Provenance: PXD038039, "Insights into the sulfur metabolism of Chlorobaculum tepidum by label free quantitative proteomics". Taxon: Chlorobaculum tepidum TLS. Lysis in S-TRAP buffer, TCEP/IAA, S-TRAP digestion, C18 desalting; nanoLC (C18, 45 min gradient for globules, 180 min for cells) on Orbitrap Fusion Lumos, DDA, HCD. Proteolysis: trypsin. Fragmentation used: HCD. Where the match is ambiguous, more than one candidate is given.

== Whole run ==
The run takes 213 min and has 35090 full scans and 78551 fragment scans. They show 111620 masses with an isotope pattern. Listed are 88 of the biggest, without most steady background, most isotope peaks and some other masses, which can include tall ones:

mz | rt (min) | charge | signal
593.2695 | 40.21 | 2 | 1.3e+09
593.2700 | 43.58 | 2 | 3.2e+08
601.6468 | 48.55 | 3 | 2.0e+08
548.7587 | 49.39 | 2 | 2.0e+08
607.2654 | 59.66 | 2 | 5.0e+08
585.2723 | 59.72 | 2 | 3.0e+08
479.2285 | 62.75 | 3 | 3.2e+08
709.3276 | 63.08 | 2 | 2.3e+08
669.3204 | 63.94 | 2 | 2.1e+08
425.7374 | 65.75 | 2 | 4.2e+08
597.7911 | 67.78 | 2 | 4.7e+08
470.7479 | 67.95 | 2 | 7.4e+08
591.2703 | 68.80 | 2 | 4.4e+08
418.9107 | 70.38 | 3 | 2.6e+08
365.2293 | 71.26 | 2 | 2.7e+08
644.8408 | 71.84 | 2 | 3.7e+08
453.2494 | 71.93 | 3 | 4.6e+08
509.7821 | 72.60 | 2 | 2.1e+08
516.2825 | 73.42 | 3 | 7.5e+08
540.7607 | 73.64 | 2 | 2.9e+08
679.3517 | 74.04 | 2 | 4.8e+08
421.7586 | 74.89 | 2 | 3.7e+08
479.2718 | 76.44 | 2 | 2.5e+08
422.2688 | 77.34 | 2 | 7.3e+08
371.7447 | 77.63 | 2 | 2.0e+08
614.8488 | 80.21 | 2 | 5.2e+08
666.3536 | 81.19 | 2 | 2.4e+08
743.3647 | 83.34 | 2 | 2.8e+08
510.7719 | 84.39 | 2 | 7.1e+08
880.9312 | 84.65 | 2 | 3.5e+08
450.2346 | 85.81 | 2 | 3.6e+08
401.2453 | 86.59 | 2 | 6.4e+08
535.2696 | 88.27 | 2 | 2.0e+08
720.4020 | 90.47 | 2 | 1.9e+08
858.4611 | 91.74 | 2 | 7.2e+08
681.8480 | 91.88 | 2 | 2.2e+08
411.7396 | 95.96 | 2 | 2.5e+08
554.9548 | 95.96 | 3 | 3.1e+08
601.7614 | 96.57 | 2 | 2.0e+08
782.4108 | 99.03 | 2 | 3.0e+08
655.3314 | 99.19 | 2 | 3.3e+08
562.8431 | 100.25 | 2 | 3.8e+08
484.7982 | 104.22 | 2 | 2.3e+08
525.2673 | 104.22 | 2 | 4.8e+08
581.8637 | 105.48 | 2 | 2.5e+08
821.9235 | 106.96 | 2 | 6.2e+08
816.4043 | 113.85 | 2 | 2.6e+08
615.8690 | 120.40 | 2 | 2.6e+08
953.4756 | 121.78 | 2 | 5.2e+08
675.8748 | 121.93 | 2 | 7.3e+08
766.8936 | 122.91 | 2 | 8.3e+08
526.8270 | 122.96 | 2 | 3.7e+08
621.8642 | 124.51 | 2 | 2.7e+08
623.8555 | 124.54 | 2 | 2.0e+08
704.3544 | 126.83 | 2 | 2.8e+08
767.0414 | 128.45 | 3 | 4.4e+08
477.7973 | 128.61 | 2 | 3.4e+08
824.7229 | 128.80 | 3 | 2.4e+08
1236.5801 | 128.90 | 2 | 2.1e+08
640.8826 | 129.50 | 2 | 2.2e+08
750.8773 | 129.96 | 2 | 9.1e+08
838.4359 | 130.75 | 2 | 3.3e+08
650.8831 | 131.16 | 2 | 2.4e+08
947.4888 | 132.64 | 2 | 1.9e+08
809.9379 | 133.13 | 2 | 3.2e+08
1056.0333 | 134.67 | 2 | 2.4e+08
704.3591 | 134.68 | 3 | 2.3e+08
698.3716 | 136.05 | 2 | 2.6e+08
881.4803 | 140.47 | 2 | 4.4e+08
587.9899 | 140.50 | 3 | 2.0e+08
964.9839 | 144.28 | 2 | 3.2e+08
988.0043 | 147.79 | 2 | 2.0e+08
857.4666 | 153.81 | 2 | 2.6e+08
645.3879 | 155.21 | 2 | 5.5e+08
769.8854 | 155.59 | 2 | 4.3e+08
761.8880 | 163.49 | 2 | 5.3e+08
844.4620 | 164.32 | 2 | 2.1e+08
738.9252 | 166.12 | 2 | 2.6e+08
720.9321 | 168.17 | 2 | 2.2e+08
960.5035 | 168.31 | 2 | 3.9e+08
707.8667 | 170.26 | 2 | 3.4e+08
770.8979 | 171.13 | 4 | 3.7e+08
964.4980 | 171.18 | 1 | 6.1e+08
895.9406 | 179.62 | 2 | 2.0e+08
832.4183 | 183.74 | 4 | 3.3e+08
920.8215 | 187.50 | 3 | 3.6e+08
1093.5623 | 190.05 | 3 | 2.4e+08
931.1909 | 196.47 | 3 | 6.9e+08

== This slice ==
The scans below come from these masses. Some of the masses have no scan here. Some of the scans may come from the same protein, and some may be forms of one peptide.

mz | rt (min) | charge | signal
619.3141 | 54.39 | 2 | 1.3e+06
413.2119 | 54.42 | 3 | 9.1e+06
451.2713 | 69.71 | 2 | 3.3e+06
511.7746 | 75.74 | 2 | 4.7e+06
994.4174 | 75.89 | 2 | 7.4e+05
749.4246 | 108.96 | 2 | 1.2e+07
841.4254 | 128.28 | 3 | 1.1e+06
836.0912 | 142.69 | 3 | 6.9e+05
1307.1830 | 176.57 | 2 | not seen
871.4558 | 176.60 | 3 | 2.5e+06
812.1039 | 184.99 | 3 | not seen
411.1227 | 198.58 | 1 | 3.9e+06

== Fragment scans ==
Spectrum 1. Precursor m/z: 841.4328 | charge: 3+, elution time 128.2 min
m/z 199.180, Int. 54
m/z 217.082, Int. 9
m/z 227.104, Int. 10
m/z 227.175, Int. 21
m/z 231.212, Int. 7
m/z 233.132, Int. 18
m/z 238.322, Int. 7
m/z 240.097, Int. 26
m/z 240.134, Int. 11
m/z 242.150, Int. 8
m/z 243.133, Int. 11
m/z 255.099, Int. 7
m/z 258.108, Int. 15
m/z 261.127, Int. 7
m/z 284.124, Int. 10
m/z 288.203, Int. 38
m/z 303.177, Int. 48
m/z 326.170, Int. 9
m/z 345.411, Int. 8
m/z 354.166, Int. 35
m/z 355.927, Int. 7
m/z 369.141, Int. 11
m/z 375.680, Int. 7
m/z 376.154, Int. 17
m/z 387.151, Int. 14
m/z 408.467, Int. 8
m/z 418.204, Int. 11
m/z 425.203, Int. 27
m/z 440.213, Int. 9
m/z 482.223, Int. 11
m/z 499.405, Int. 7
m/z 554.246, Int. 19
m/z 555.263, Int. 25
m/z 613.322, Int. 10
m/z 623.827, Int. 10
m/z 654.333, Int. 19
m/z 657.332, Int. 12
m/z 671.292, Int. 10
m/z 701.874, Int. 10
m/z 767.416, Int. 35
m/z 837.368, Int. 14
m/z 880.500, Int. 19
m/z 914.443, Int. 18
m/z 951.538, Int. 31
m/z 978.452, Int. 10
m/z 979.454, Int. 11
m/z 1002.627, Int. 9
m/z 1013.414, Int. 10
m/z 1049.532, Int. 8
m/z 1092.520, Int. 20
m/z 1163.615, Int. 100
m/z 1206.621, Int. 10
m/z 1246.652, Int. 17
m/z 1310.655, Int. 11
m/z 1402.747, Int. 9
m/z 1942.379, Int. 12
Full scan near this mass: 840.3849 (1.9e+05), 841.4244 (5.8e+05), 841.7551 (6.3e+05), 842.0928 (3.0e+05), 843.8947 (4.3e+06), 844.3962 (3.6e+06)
Labelled peaks: y3 = 303.18 | y4 = 418.20 | y5 = 555.26 | y6 = 654.33 | y7 = 767.42 | y8 = 880.50 | y9 = 951.54 | y11 = 1163.62 | y12 = 1310.66 | b2 = 227.18 | b5 = 613.32 | y10-17 = 1049.53 | y12-64 = 1246.65 | y14-64 = 1402.75 | a2 = 199.18 | int(EQ-18) = 240.10 | int(IE) = 243.13 | int(EQ) = 258.11 | int(PDA) = 284.12 | int(EQE-18) = 369.14 | int(EQE) = 387.15
Best match: LIEQEIENSGVM(+15.99)PDAILVHDGAR
Probability correct: 0.90
From: 2-C-methyl-D-erythritol 4-phosphate cytidylyltransferase (ispD, Q8KCU3)

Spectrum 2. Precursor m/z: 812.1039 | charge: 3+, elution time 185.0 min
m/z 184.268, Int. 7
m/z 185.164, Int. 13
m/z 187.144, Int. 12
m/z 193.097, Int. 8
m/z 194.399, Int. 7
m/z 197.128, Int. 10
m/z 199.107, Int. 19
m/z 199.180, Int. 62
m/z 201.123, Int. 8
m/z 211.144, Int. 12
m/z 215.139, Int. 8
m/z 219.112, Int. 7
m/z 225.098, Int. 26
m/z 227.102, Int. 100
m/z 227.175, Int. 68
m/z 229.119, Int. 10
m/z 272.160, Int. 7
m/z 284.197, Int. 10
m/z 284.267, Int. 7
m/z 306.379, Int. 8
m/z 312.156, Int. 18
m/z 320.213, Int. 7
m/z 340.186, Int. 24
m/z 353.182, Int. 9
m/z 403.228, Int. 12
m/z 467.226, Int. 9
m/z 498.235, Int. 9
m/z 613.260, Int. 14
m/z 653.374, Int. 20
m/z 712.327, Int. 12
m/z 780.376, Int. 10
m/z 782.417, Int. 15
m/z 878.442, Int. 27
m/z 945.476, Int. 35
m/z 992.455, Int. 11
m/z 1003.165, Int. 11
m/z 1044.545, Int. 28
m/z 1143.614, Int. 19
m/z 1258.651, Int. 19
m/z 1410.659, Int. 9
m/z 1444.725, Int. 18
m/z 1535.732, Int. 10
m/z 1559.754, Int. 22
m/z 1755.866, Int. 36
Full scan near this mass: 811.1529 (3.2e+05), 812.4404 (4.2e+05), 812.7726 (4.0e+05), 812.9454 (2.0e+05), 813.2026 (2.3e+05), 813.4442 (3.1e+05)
Labelled peaks: none
Best match: no peptide assigned

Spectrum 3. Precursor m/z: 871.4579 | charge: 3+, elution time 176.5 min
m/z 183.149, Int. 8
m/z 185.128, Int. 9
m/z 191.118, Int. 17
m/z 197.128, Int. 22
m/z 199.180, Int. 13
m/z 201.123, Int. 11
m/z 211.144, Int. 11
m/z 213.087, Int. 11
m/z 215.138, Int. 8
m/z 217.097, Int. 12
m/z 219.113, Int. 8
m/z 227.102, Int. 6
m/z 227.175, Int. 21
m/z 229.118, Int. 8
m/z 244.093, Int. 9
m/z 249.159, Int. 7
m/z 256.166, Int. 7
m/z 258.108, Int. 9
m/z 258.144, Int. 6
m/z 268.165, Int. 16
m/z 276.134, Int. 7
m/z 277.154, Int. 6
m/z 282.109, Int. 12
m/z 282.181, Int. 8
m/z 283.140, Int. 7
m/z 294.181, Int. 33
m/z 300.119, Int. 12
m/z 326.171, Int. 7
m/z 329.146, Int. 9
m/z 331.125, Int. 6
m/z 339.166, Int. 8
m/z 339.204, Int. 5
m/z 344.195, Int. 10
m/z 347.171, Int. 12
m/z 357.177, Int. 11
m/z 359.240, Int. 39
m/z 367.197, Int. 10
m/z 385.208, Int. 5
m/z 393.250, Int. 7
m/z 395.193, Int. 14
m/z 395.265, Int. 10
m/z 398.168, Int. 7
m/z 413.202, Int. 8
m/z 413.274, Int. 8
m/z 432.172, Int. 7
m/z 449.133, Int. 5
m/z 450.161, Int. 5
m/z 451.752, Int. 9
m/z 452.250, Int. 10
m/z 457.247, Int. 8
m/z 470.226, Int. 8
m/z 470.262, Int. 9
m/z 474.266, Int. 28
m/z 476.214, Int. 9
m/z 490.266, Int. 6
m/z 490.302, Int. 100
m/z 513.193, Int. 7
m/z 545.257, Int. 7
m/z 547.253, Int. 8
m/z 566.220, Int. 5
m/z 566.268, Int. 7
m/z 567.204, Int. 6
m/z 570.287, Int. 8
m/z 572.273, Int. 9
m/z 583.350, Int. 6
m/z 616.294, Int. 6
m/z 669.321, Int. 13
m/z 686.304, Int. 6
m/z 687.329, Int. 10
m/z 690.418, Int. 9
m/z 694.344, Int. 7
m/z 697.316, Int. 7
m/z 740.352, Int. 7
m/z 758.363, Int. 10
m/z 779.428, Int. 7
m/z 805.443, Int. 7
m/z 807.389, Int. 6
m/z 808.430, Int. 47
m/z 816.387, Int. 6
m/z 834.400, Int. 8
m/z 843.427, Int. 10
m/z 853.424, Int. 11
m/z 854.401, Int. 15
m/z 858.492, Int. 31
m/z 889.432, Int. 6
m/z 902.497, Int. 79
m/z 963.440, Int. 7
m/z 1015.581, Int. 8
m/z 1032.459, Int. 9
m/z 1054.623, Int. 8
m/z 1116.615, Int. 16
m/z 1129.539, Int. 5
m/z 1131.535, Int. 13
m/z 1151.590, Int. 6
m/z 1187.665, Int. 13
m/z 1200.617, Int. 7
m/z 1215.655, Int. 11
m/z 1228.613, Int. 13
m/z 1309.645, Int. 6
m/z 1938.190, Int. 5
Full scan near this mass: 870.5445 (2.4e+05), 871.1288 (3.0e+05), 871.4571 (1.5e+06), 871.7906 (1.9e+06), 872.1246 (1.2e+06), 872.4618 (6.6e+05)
Labelled peaks: y2 = 294.18 | y3 = 393.25 | y3^2 = 197.13 | y4 = 490.30 | y6 = 690.42 | y7 = 805.44 | y8 = 902.50 | y8^2 = 451.75 | y9 = 1015.58 | y11 = 1187.67 | b2 = 219.11 | b3 = 347.17 | b4 = 476.21 | b5 = 547.25 | b8 = 834.40 | b9 = 963.44 | y2-17 = 277.15 | b8-18 = 816.39 | b10-18 = 1032.46 | b11-18 = 1131.54 | a2 = 191.12 | int(PDS-18) = 282.11 | int(PDS) = 300.12 | int(LPD) = 326.17 | int(QEA) = 329.15 | int(PVF) = 344.20 | int(LPDS) = 413.20 | y8^2 iso1 = 452.25
Best match: AFQEASTVESVYIATLPDSIPVFK
Probability correct: 0.99
From: 2-C-methyl-D-erythritol 4-phosphate cytidylyltransferase (ispD, Q8KCU3)

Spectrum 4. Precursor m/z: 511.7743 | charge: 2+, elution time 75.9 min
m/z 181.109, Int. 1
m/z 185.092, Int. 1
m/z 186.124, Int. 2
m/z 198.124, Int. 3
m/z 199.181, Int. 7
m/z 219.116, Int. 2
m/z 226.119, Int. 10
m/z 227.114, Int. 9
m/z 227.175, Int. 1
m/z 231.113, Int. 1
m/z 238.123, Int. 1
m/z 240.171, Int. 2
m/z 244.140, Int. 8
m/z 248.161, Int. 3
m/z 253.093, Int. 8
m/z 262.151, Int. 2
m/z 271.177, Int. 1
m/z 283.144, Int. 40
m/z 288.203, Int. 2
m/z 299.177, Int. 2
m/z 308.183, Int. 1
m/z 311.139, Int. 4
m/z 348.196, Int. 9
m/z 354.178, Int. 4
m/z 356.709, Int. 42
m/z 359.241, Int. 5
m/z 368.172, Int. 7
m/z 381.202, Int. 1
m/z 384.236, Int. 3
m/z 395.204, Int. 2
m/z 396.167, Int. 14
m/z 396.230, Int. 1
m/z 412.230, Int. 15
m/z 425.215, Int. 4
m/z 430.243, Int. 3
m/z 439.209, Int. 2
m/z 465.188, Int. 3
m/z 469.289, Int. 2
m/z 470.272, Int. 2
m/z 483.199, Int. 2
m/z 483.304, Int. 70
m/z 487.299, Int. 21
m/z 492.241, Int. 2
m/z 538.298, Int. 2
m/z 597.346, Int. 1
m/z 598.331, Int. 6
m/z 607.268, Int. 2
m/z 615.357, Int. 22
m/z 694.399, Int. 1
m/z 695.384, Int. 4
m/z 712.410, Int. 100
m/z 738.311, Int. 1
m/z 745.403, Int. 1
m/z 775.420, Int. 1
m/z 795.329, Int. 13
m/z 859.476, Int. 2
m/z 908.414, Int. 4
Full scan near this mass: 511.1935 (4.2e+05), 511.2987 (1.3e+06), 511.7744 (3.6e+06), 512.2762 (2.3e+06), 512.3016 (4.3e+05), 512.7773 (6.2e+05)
Labelled peaks: y2 = 288.20 | y3 = 359.24 | y4 = 487.30 | y5 = 615.36 | y5^2 = 308.18 | y6 = 712.41 | y6^2 = 356.71 | y7 = 859.48 | y7^2 = 430.24 | b2 = 311.14 | y2-17 = 271.18 | y4-18 = 469.29 | y4-17 = 470.27 | y5-17 = 598.33 | y6-17 = 695.38 | y6-17^2 = 348.20 | a2 = 283.14 | int(PQ-28) = 198.12 | int(PQ) = 226.12 | int(PQQ) = 354.18 | int(PQQA) = 425.22 | int(PQQAI) = 538.30
Best match: YFPQQAIR
Probability correct: 0.99
From: 2-C-methyl-D-erythritol 4-phosphate cytidylyltransferase (ispD, Q8KCU3)
Likely interfering peptide: ILGMDTESR [z=2] - b2 = 227.18 | y2 = 262.15 | y4 = 492.24 | y5 = 607.27 | y6 = 738.31 | y7 = 795.33 | y8 = 908.41

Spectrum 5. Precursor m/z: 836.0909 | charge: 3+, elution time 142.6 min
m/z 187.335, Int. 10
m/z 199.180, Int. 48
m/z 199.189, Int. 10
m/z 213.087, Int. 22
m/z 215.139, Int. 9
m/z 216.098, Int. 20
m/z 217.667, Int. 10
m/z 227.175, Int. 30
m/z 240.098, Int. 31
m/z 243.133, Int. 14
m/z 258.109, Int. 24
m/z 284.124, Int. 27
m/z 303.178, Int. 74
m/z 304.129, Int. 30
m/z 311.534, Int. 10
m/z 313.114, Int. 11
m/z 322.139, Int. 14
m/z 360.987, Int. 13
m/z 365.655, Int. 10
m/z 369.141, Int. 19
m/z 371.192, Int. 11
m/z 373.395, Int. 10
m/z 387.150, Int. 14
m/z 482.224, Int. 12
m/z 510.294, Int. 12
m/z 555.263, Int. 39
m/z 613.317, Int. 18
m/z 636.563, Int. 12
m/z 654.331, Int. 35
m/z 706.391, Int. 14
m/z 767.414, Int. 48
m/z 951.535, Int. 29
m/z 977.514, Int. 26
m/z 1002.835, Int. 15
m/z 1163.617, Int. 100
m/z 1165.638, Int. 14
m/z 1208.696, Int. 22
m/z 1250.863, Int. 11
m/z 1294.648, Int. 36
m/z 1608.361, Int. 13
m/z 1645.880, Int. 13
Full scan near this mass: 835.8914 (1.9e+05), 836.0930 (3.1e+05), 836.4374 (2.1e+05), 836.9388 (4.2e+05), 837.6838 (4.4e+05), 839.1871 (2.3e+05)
Compared with scan 1, the neutral mass is about 16.03 Da lighter. Shared peaks include scan 1's b2, b5, y3, y5, y6, y7, y9 and y11. Shifted by that mass: that scan's y12 to 1294.65.
Labelled peaks: y3 = 303.18 | y5 = 555.26 | y6 = 654.33 | y7 = 767.41 | y9 = 951.54 | y11 = 1163.62 | y12 = 1294.65 | b2 = 227.18 | b5 = 613.32 | a2 = 199.18 | int(PD) = 213.09 | int(IE-28) = 215.14 | int(EQ-18) = 240.10 | int(IE) = 243.13 | int(EQ) = 258.11 | int(PDA) = 284.12 | int(EQE-18) = 369.14 | int(IEQ) = 371.19 | int(EQE) = 387.15 | int(PDAIL) = 510.29
Best match: LIEQEIENSGVMPDAILVHDGAR
Probability correct: 0.90
From: 2-C-methyl-D-erythritol 4-phosphate cytidylyltransferase (ispD, Q8KCU3)

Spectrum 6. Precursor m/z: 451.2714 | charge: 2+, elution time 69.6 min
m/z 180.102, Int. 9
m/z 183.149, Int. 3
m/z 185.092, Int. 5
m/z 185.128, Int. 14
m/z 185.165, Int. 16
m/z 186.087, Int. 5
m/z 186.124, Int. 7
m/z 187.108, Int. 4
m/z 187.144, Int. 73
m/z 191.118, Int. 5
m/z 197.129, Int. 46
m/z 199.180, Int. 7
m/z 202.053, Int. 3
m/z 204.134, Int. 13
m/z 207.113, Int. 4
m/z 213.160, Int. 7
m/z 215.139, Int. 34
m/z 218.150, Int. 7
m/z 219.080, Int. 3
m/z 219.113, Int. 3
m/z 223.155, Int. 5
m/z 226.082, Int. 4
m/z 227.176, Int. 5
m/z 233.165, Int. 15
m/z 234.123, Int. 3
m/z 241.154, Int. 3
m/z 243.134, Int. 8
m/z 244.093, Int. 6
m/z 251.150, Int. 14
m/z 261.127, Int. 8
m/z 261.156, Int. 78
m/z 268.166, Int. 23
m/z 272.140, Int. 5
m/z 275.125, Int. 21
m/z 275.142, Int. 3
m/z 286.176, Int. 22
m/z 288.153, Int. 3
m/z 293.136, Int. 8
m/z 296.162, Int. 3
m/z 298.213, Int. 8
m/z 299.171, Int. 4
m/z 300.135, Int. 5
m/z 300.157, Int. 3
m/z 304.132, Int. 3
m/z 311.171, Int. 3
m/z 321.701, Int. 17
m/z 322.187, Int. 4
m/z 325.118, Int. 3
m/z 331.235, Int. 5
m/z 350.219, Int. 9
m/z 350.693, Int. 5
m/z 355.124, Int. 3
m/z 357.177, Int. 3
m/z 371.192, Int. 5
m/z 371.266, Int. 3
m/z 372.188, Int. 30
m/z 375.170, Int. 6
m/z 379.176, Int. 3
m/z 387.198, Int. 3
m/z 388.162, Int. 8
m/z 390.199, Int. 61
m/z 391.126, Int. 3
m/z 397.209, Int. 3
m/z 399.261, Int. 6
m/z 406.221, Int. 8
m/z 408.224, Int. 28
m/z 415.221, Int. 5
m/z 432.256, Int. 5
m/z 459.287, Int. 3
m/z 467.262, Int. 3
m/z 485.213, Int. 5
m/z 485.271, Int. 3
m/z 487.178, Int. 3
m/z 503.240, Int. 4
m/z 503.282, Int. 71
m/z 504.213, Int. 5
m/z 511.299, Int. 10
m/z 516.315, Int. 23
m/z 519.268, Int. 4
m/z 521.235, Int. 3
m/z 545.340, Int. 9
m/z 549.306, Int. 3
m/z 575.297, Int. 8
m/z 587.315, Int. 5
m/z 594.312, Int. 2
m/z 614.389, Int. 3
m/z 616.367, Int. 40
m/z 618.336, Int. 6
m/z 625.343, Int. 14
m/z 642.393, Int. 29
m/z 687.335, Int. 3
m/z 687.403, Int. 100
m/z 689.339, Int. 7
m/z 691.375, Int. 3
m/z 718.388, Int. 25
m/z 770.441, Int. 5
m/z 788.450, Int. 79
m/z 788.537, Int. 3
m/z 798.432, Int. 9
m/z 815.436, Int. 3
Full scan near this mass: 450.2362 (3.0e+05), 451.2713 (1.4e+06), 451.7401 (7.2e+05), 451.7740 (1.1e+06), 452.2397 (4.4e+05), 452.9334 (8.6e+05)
Labelled peaks: y2 = 204.13 | y3 = 261.16 | y4 = 390.20 | y5 = 503.28 | y6 = 616.37 | y7 = 687.40 | y8 = 788.45 | b2 = 215.14 | b3 = 286.18 | b4 = 399.26 | y2-18 = 186.12 | y2-17 = 187.11 | y4-18 = 372.19 | y5-18 = 485.27 | y8-18 = 770.44 | b2-18 = 197.13 | b3-18 = 268.17 | a2 = 187.14 | a4 = 371.27 | int(AI) = 185.13 | int(II-28) = 199.18 | int(EGG-18) = 226.08 | int(II) = 227.18 | int(IE) = 243.13 | int(EGG) = 244.09 | int(AII) = 298.21 | int(IEG) = 300.16 | int(IEGG) = 357.18
Best match: ITAIIEGGK
Probability correct: 0.99
From: 2-C-methyl-D-erythritol 4-phosphate cytidylyltransferase (ispD, Q8KCU3)

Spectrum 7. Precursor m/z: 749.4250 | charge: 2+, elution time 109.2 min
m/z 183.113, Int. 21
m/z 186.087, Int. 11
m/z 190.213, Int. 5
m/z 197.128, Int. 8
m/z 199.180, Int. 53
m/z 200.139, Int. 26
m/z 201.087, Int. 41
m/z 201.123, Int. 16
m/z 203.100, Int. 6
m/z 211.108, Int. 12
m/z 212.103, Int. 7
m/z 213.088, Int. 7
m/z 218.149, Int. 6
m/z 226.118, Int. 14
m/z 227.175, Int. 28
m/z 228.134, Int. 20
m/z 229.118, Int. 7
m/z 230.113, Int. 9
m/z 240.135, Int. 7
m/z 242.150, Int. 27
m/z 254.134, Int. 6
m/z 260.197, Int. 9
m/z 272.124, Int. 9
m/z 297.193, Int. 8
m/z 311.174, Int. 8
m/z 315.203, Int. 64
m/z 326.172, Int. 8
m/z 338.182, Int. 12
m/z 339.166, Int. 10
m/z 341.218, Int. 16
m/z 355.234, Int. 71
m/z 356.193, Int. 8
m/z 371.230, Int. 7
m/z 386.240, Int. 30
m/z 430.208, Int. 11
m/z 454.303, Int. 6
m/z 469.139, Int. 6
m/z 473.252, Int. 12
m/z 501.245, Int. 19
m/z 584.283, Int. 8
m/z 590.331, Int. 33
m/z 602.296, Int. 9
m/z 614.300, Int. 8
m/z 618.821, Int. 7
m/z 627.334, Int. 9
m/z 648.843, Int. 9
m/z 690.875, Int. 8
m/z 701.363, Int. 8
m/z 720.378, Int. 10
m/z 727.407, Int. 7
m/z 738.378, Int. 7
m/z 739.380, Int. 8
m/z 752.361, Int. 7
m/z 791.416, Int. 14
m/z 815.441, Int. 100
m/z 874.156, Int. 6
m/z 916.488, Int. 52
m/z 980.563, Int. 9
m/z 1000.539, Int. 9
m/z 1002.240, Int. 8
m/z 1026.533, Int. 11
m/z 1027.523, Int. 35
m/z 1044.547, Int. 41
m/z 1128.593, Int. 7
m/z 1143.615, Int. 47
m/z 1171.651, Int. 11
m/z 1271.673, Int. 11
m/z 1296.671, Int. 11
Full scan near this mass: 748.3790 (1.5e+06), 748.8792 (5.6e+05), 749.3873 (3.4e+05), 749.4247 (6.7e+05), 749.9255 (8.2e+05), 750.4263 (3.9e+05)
Labelled peaks: y2 = 218.15 | y3 = 315.20 | y4 = 386.24 | y6 = 590.33 | y8 = 815.44 | y9 = 916.49 | y10 = 1044.55 | y11 = 1143.62 | y12 = 1271.67 | b2 = 227.18 | b3 = 355.23 | b4 = 454.30 | y2-18 = 200.14 | y2-17 = 201.12 | y3-18 = 297.19 | y7-17 = 701.36 | y10-18 = 1026.53 | y10-17 = 1027.52 | y12-18^2 = 627.33 | a2 = 199.18 | int(QG) = 186.09 | int(QT-18) = 212.10 | int(PQ) = 226.12 | int(QV) = 228.13 | int(QT) = 230.11 | int(APA) = 240.14 | int(LQ) = 242.15 | int(LQV) = 341.22 | int(QVQ) = 356.19 | int(PQGF) = 430.21 | int(PQGFA) = 501.25
Best match: LLQVQTPQGFAPAK
Probability correct: 0.99
From: 2-C-methyl-D-erythritol 4-phosphate cytidylyltransferase (ispD, Q8KCU3)

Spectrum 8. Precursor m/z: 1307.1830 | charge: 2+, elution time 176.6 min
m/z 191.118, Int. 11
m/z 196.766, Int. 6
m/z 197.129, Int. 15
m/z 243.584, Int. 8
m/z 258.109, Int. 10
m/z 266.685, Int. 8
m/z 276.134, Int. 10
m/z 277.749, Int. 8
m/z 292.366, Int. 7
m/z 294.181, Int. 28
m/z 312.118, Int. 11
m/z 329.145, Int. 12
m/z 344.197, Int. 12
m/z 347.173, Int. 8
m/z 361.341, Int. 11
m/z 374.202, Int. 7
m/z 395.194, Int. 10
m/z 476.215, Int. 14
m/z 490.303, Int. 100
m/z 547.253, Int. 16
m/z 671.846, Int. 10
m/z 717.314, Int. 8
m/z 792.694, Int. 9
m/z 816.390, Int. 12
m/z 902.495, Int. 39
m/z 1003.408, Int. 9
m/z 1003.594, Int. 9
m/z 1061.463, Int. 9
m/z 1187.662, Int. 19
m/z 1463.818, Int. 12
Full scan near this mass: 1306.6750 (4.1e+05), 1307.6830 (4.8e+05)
Labelled peaks: y2 = 294.18 | y4 = 490.30 | y8 = 902.50 | y11 = 1187.66 | y13 = 1463.82 | b3 = 347.17 | b4 = 476.22 | b5 = 547.25 | b7-18 = 717.31 | b8-18 = 816.39 | a2 = 191.12 | int(PV) = 197.13 | int(QE) = 258.11 | int(FQ) = 276.13 | int(QEA) = 329.15 | int(PVF) = 344.20
Best match: AFQEASTVESVYIATLPDSIPVFK as its M+1 isotope
Probability correct: 0.90
From: 2-C-methyl-D-erythritol 4-phosphate cytidylyltransferase (ispD, Q8KCU3)

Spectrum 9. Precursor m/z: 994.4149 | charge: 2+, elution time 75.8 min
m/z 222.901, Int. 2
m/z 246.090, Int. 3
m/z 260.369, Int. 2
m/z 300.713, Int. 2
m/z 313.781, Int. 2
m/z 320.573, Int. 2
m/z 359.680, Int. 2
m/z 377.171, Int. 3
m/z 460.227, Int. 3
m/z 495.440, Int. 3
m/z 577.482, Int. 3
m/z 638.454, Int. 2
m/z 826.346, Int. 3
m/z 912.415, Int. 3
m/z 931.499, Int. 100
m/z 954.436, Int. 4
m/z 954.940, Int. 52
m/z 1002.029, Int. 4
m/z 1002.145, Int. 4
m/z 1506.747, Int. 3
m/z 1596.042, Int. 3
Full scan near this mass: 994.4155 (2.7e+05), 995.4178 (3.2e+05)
Labelled peaks: none
Best match: none found

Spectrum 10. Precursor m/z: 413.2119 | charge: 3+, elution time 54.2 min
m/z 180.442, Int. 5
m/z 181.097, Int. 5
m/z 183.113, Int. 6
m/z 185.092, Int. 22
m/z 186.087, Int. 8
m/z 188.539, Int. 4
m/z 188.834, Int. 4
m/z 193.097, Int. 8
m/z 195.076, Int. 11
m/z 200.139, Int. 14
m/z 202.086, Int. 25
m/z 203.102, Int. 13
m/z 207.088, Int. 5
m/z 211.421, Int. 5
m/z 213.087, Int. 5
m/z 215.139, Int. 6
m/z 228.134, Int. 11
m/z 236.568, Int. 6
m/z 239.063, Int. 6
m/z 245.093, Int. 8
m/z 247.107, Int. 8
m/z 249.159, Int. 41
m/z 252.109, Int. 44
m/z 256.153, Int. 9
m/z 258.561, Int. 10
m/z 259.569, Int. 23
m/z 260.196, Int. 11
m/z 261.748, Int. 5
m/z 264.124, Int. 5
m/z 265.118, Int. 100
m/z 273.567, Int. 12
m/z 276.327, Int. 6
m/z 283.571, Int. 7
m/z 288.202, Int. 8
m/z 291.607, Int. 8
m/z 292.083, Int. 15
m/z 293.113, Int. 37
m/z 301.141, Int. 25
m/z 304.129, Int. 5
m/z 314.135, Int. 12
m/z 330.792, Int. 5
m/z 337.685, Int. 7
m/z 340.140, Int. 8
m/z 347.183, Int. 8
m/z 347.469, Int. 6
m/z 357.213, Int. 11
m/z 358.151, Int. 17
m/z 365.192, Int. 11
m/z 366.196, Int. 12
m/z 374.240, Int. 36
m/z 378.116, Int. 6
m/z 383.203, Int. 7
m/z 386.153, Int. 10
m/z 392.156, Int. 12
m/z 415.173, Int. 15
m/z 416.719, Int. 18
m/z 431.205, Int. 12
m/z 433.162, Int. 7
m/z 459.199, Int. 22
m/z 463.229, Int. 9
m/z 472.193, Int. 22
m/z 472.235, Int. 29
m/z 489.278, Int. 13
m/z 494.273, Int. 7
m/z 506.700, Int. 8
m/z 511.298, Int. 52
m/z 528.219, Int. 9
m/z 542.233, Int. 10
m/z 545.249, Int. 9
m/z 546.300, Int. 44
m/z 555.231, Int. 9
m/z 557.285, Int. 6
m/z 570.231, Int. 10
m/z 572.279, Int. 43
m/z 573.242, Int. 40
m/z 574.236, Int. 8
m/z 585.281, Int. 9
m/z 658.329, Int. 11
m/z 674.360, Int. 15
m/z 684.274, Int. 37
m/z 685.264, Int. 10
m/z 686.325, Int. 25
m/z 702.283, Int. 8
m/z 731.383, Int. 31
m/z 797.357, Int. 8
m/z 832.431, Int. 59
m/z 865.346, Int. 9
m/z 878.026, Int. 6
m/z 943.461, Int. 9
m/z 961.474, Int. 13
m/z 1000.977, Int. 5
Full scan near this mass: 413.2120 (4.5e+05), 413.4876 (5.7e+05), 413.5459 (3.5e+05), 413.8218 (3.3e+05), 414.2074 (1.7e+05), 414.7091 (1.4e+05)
Labelled peaks: y2 = 260.20 | y3 = 374.24 | y4 = 511.30 | y4^2 = 256.15 | y5 = 674.36 | y5^2 = 337.69 | y6 = 731.38 | y6^2 = 366.20 | y7 = 832.43 | y7^2 = 416.72 | y8 = 961.47 | y3-17 = 357.21 | y4-17 = 494.27 | y8-18 = 943.46 | y8-18^2 = 472.24 | a2 = 249.16 | int(GYH) = 358.15 | int(HNI) = 365.19 | int(YHN) = 415.17 | int(TGYH) = 459.20 | int(GYHN) = 472.19
Best match: IYETGYHNIK
Probability correct: 0.99
From: 2-C-methyl-D-erythritol 4-phosphate cytidylyltransferase (ispD, Q8KCU3)

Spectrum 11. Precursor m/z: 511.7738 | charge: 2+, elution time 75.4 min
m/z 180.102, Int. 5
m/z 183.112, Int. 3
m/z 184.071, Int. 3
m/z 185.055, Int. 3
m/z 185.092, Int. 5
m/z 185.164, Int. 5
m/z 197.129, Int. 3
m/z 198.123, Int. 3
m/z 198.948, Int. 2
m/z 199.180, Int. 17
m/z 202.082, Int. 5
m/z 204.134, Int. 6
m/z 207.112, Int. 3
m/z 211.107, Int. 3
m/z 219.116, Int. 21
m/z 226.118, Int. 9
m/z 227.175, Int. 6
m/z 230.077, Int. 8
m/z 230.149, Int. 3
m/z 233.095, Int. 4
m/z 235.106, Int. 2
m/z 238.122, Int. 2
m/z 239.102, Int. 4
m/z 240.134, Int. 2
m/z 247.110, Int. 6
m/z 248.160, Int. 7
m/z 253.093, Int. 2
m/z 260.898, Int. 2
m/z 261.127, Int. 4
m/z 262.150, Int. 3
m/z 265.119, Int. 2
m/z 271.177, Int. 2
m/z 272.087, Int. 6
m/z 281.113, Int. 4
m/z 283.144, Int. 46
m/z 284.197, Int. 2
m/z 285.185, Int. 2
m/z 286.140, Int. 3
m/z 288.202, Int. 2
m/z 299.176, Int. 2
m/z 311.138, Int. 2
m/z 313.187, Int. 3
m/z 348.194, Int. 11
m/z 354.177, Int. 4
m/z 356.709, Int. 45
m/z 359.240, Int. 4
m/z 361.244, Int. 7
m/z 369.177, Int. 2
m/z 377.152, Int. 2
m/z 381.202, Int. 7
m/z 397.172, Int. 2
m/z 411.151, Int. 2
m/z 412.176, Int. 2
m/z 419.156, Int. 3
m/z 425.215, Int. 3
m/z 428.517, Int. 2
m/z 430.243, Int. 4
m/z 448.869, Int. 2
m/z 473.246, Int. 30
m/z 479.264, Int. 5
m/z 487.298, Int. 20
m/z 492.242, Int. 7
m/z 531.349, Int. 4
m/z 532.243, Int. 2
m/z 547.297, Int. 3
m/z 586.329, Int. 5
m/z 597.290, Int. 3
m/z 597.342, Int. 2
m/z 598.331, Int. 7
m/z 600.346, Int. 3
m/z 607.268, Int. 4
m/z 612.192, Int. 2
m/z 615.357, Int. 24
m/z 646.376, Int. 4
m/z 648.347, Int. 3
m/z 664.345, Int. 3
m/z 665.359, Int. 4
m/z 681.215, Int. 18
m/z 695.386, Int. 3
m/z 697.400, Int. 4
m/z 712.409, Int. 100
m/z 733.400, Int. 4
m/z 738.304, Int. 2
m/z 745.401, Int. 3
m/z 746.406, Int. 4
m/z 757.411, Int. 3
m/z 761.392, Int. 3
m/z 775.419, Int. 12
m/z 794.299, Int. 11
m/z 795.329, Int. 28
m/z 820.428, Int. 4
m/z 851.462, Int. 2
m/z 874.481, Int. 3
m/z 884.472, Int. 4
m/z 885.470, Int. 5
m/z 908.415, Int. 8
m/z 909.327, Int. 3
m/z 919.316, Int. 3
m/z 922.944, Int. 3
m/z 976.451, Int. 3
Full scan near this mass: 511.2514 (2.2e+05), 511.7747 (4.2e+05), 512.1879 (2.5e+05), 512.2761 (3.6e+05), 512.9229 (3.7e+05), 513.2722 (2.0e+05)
Same precursor as scan 4. Shared peaks include scan 4's b2, y2, y3, y4, y5, y6, y6^2 and y7^2.
Labelled peaks: y2 = 288.20 | y3 = 359.24 | y4 = 487.30 | y5 = 615.36 | y6 = 712.41 | y6^2 = 356.71 | y7^2 = 430.24 | b2 = 311.14 | y2-17 = 271.18 | y5-17 = 598.33 | y6-17 = 695.39 | y6-17^2 = 348.19 | a2 = 283.14 | int(QAI) = 313.19 | int(PQQ) = 354.18 | int(PQQA) = 425.22
Best match: YFPQQAIR
Probability correct: 0.99
From: 2-C-methyl-D-erythritol 4-phosphate cytidylyltransferase (ispD, Q8KCU3)
Likely interfering peptide: ILGMDTESR [z=2] - b2 = 227.18 | y2 = 262.15 | b3 = 284.20 | y4 = 492.24 | y5 = 607.27 | y6 = 738.30 | y7 = 795.33 | y8 = 908.42

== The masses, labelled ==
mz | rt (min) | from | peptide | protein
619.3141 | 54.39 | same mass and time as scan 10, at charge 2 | IYETGYHNIK | ispD
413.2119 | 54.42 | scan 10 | IYETGYHNIK | ispD
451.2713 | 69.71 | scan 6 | ITAIIEGGK | ispD
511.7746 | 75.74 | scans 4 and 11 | YFPQQAIR | ispD
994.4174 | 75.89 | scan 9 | no label | -
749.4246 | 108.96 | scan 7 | LLQVQTPQGFAPAK | ispD
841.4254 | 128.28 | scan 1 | LIEQEIENSGVM(+15.99)PDAILVHDGAR | ispD
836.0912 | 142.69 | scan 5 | LIEQEIENSGVMPDAILVHDGAR | ispD
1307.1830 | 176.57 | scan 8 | AFQEASTVESVYIATLPDSIPVFK as its M+1 isotope | ispD
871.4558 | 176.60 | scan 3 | AFQEASTVESVYIATLPDSIPVFK | ispD
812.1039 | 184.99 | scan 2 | no label | -
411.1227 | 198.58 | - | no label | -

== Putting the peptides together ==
- Scans 1, 3, 4, 5, 6, 7, 8, 10 and 11: 6 peptides of 2-C-methyl-D-erythritol 4-phosphate cytidylyltransferase (ispD, Q8KCU3). These scans cover residues 41-64, 75-83, 95-117, 167-180 and 205-222 of its 246 residues.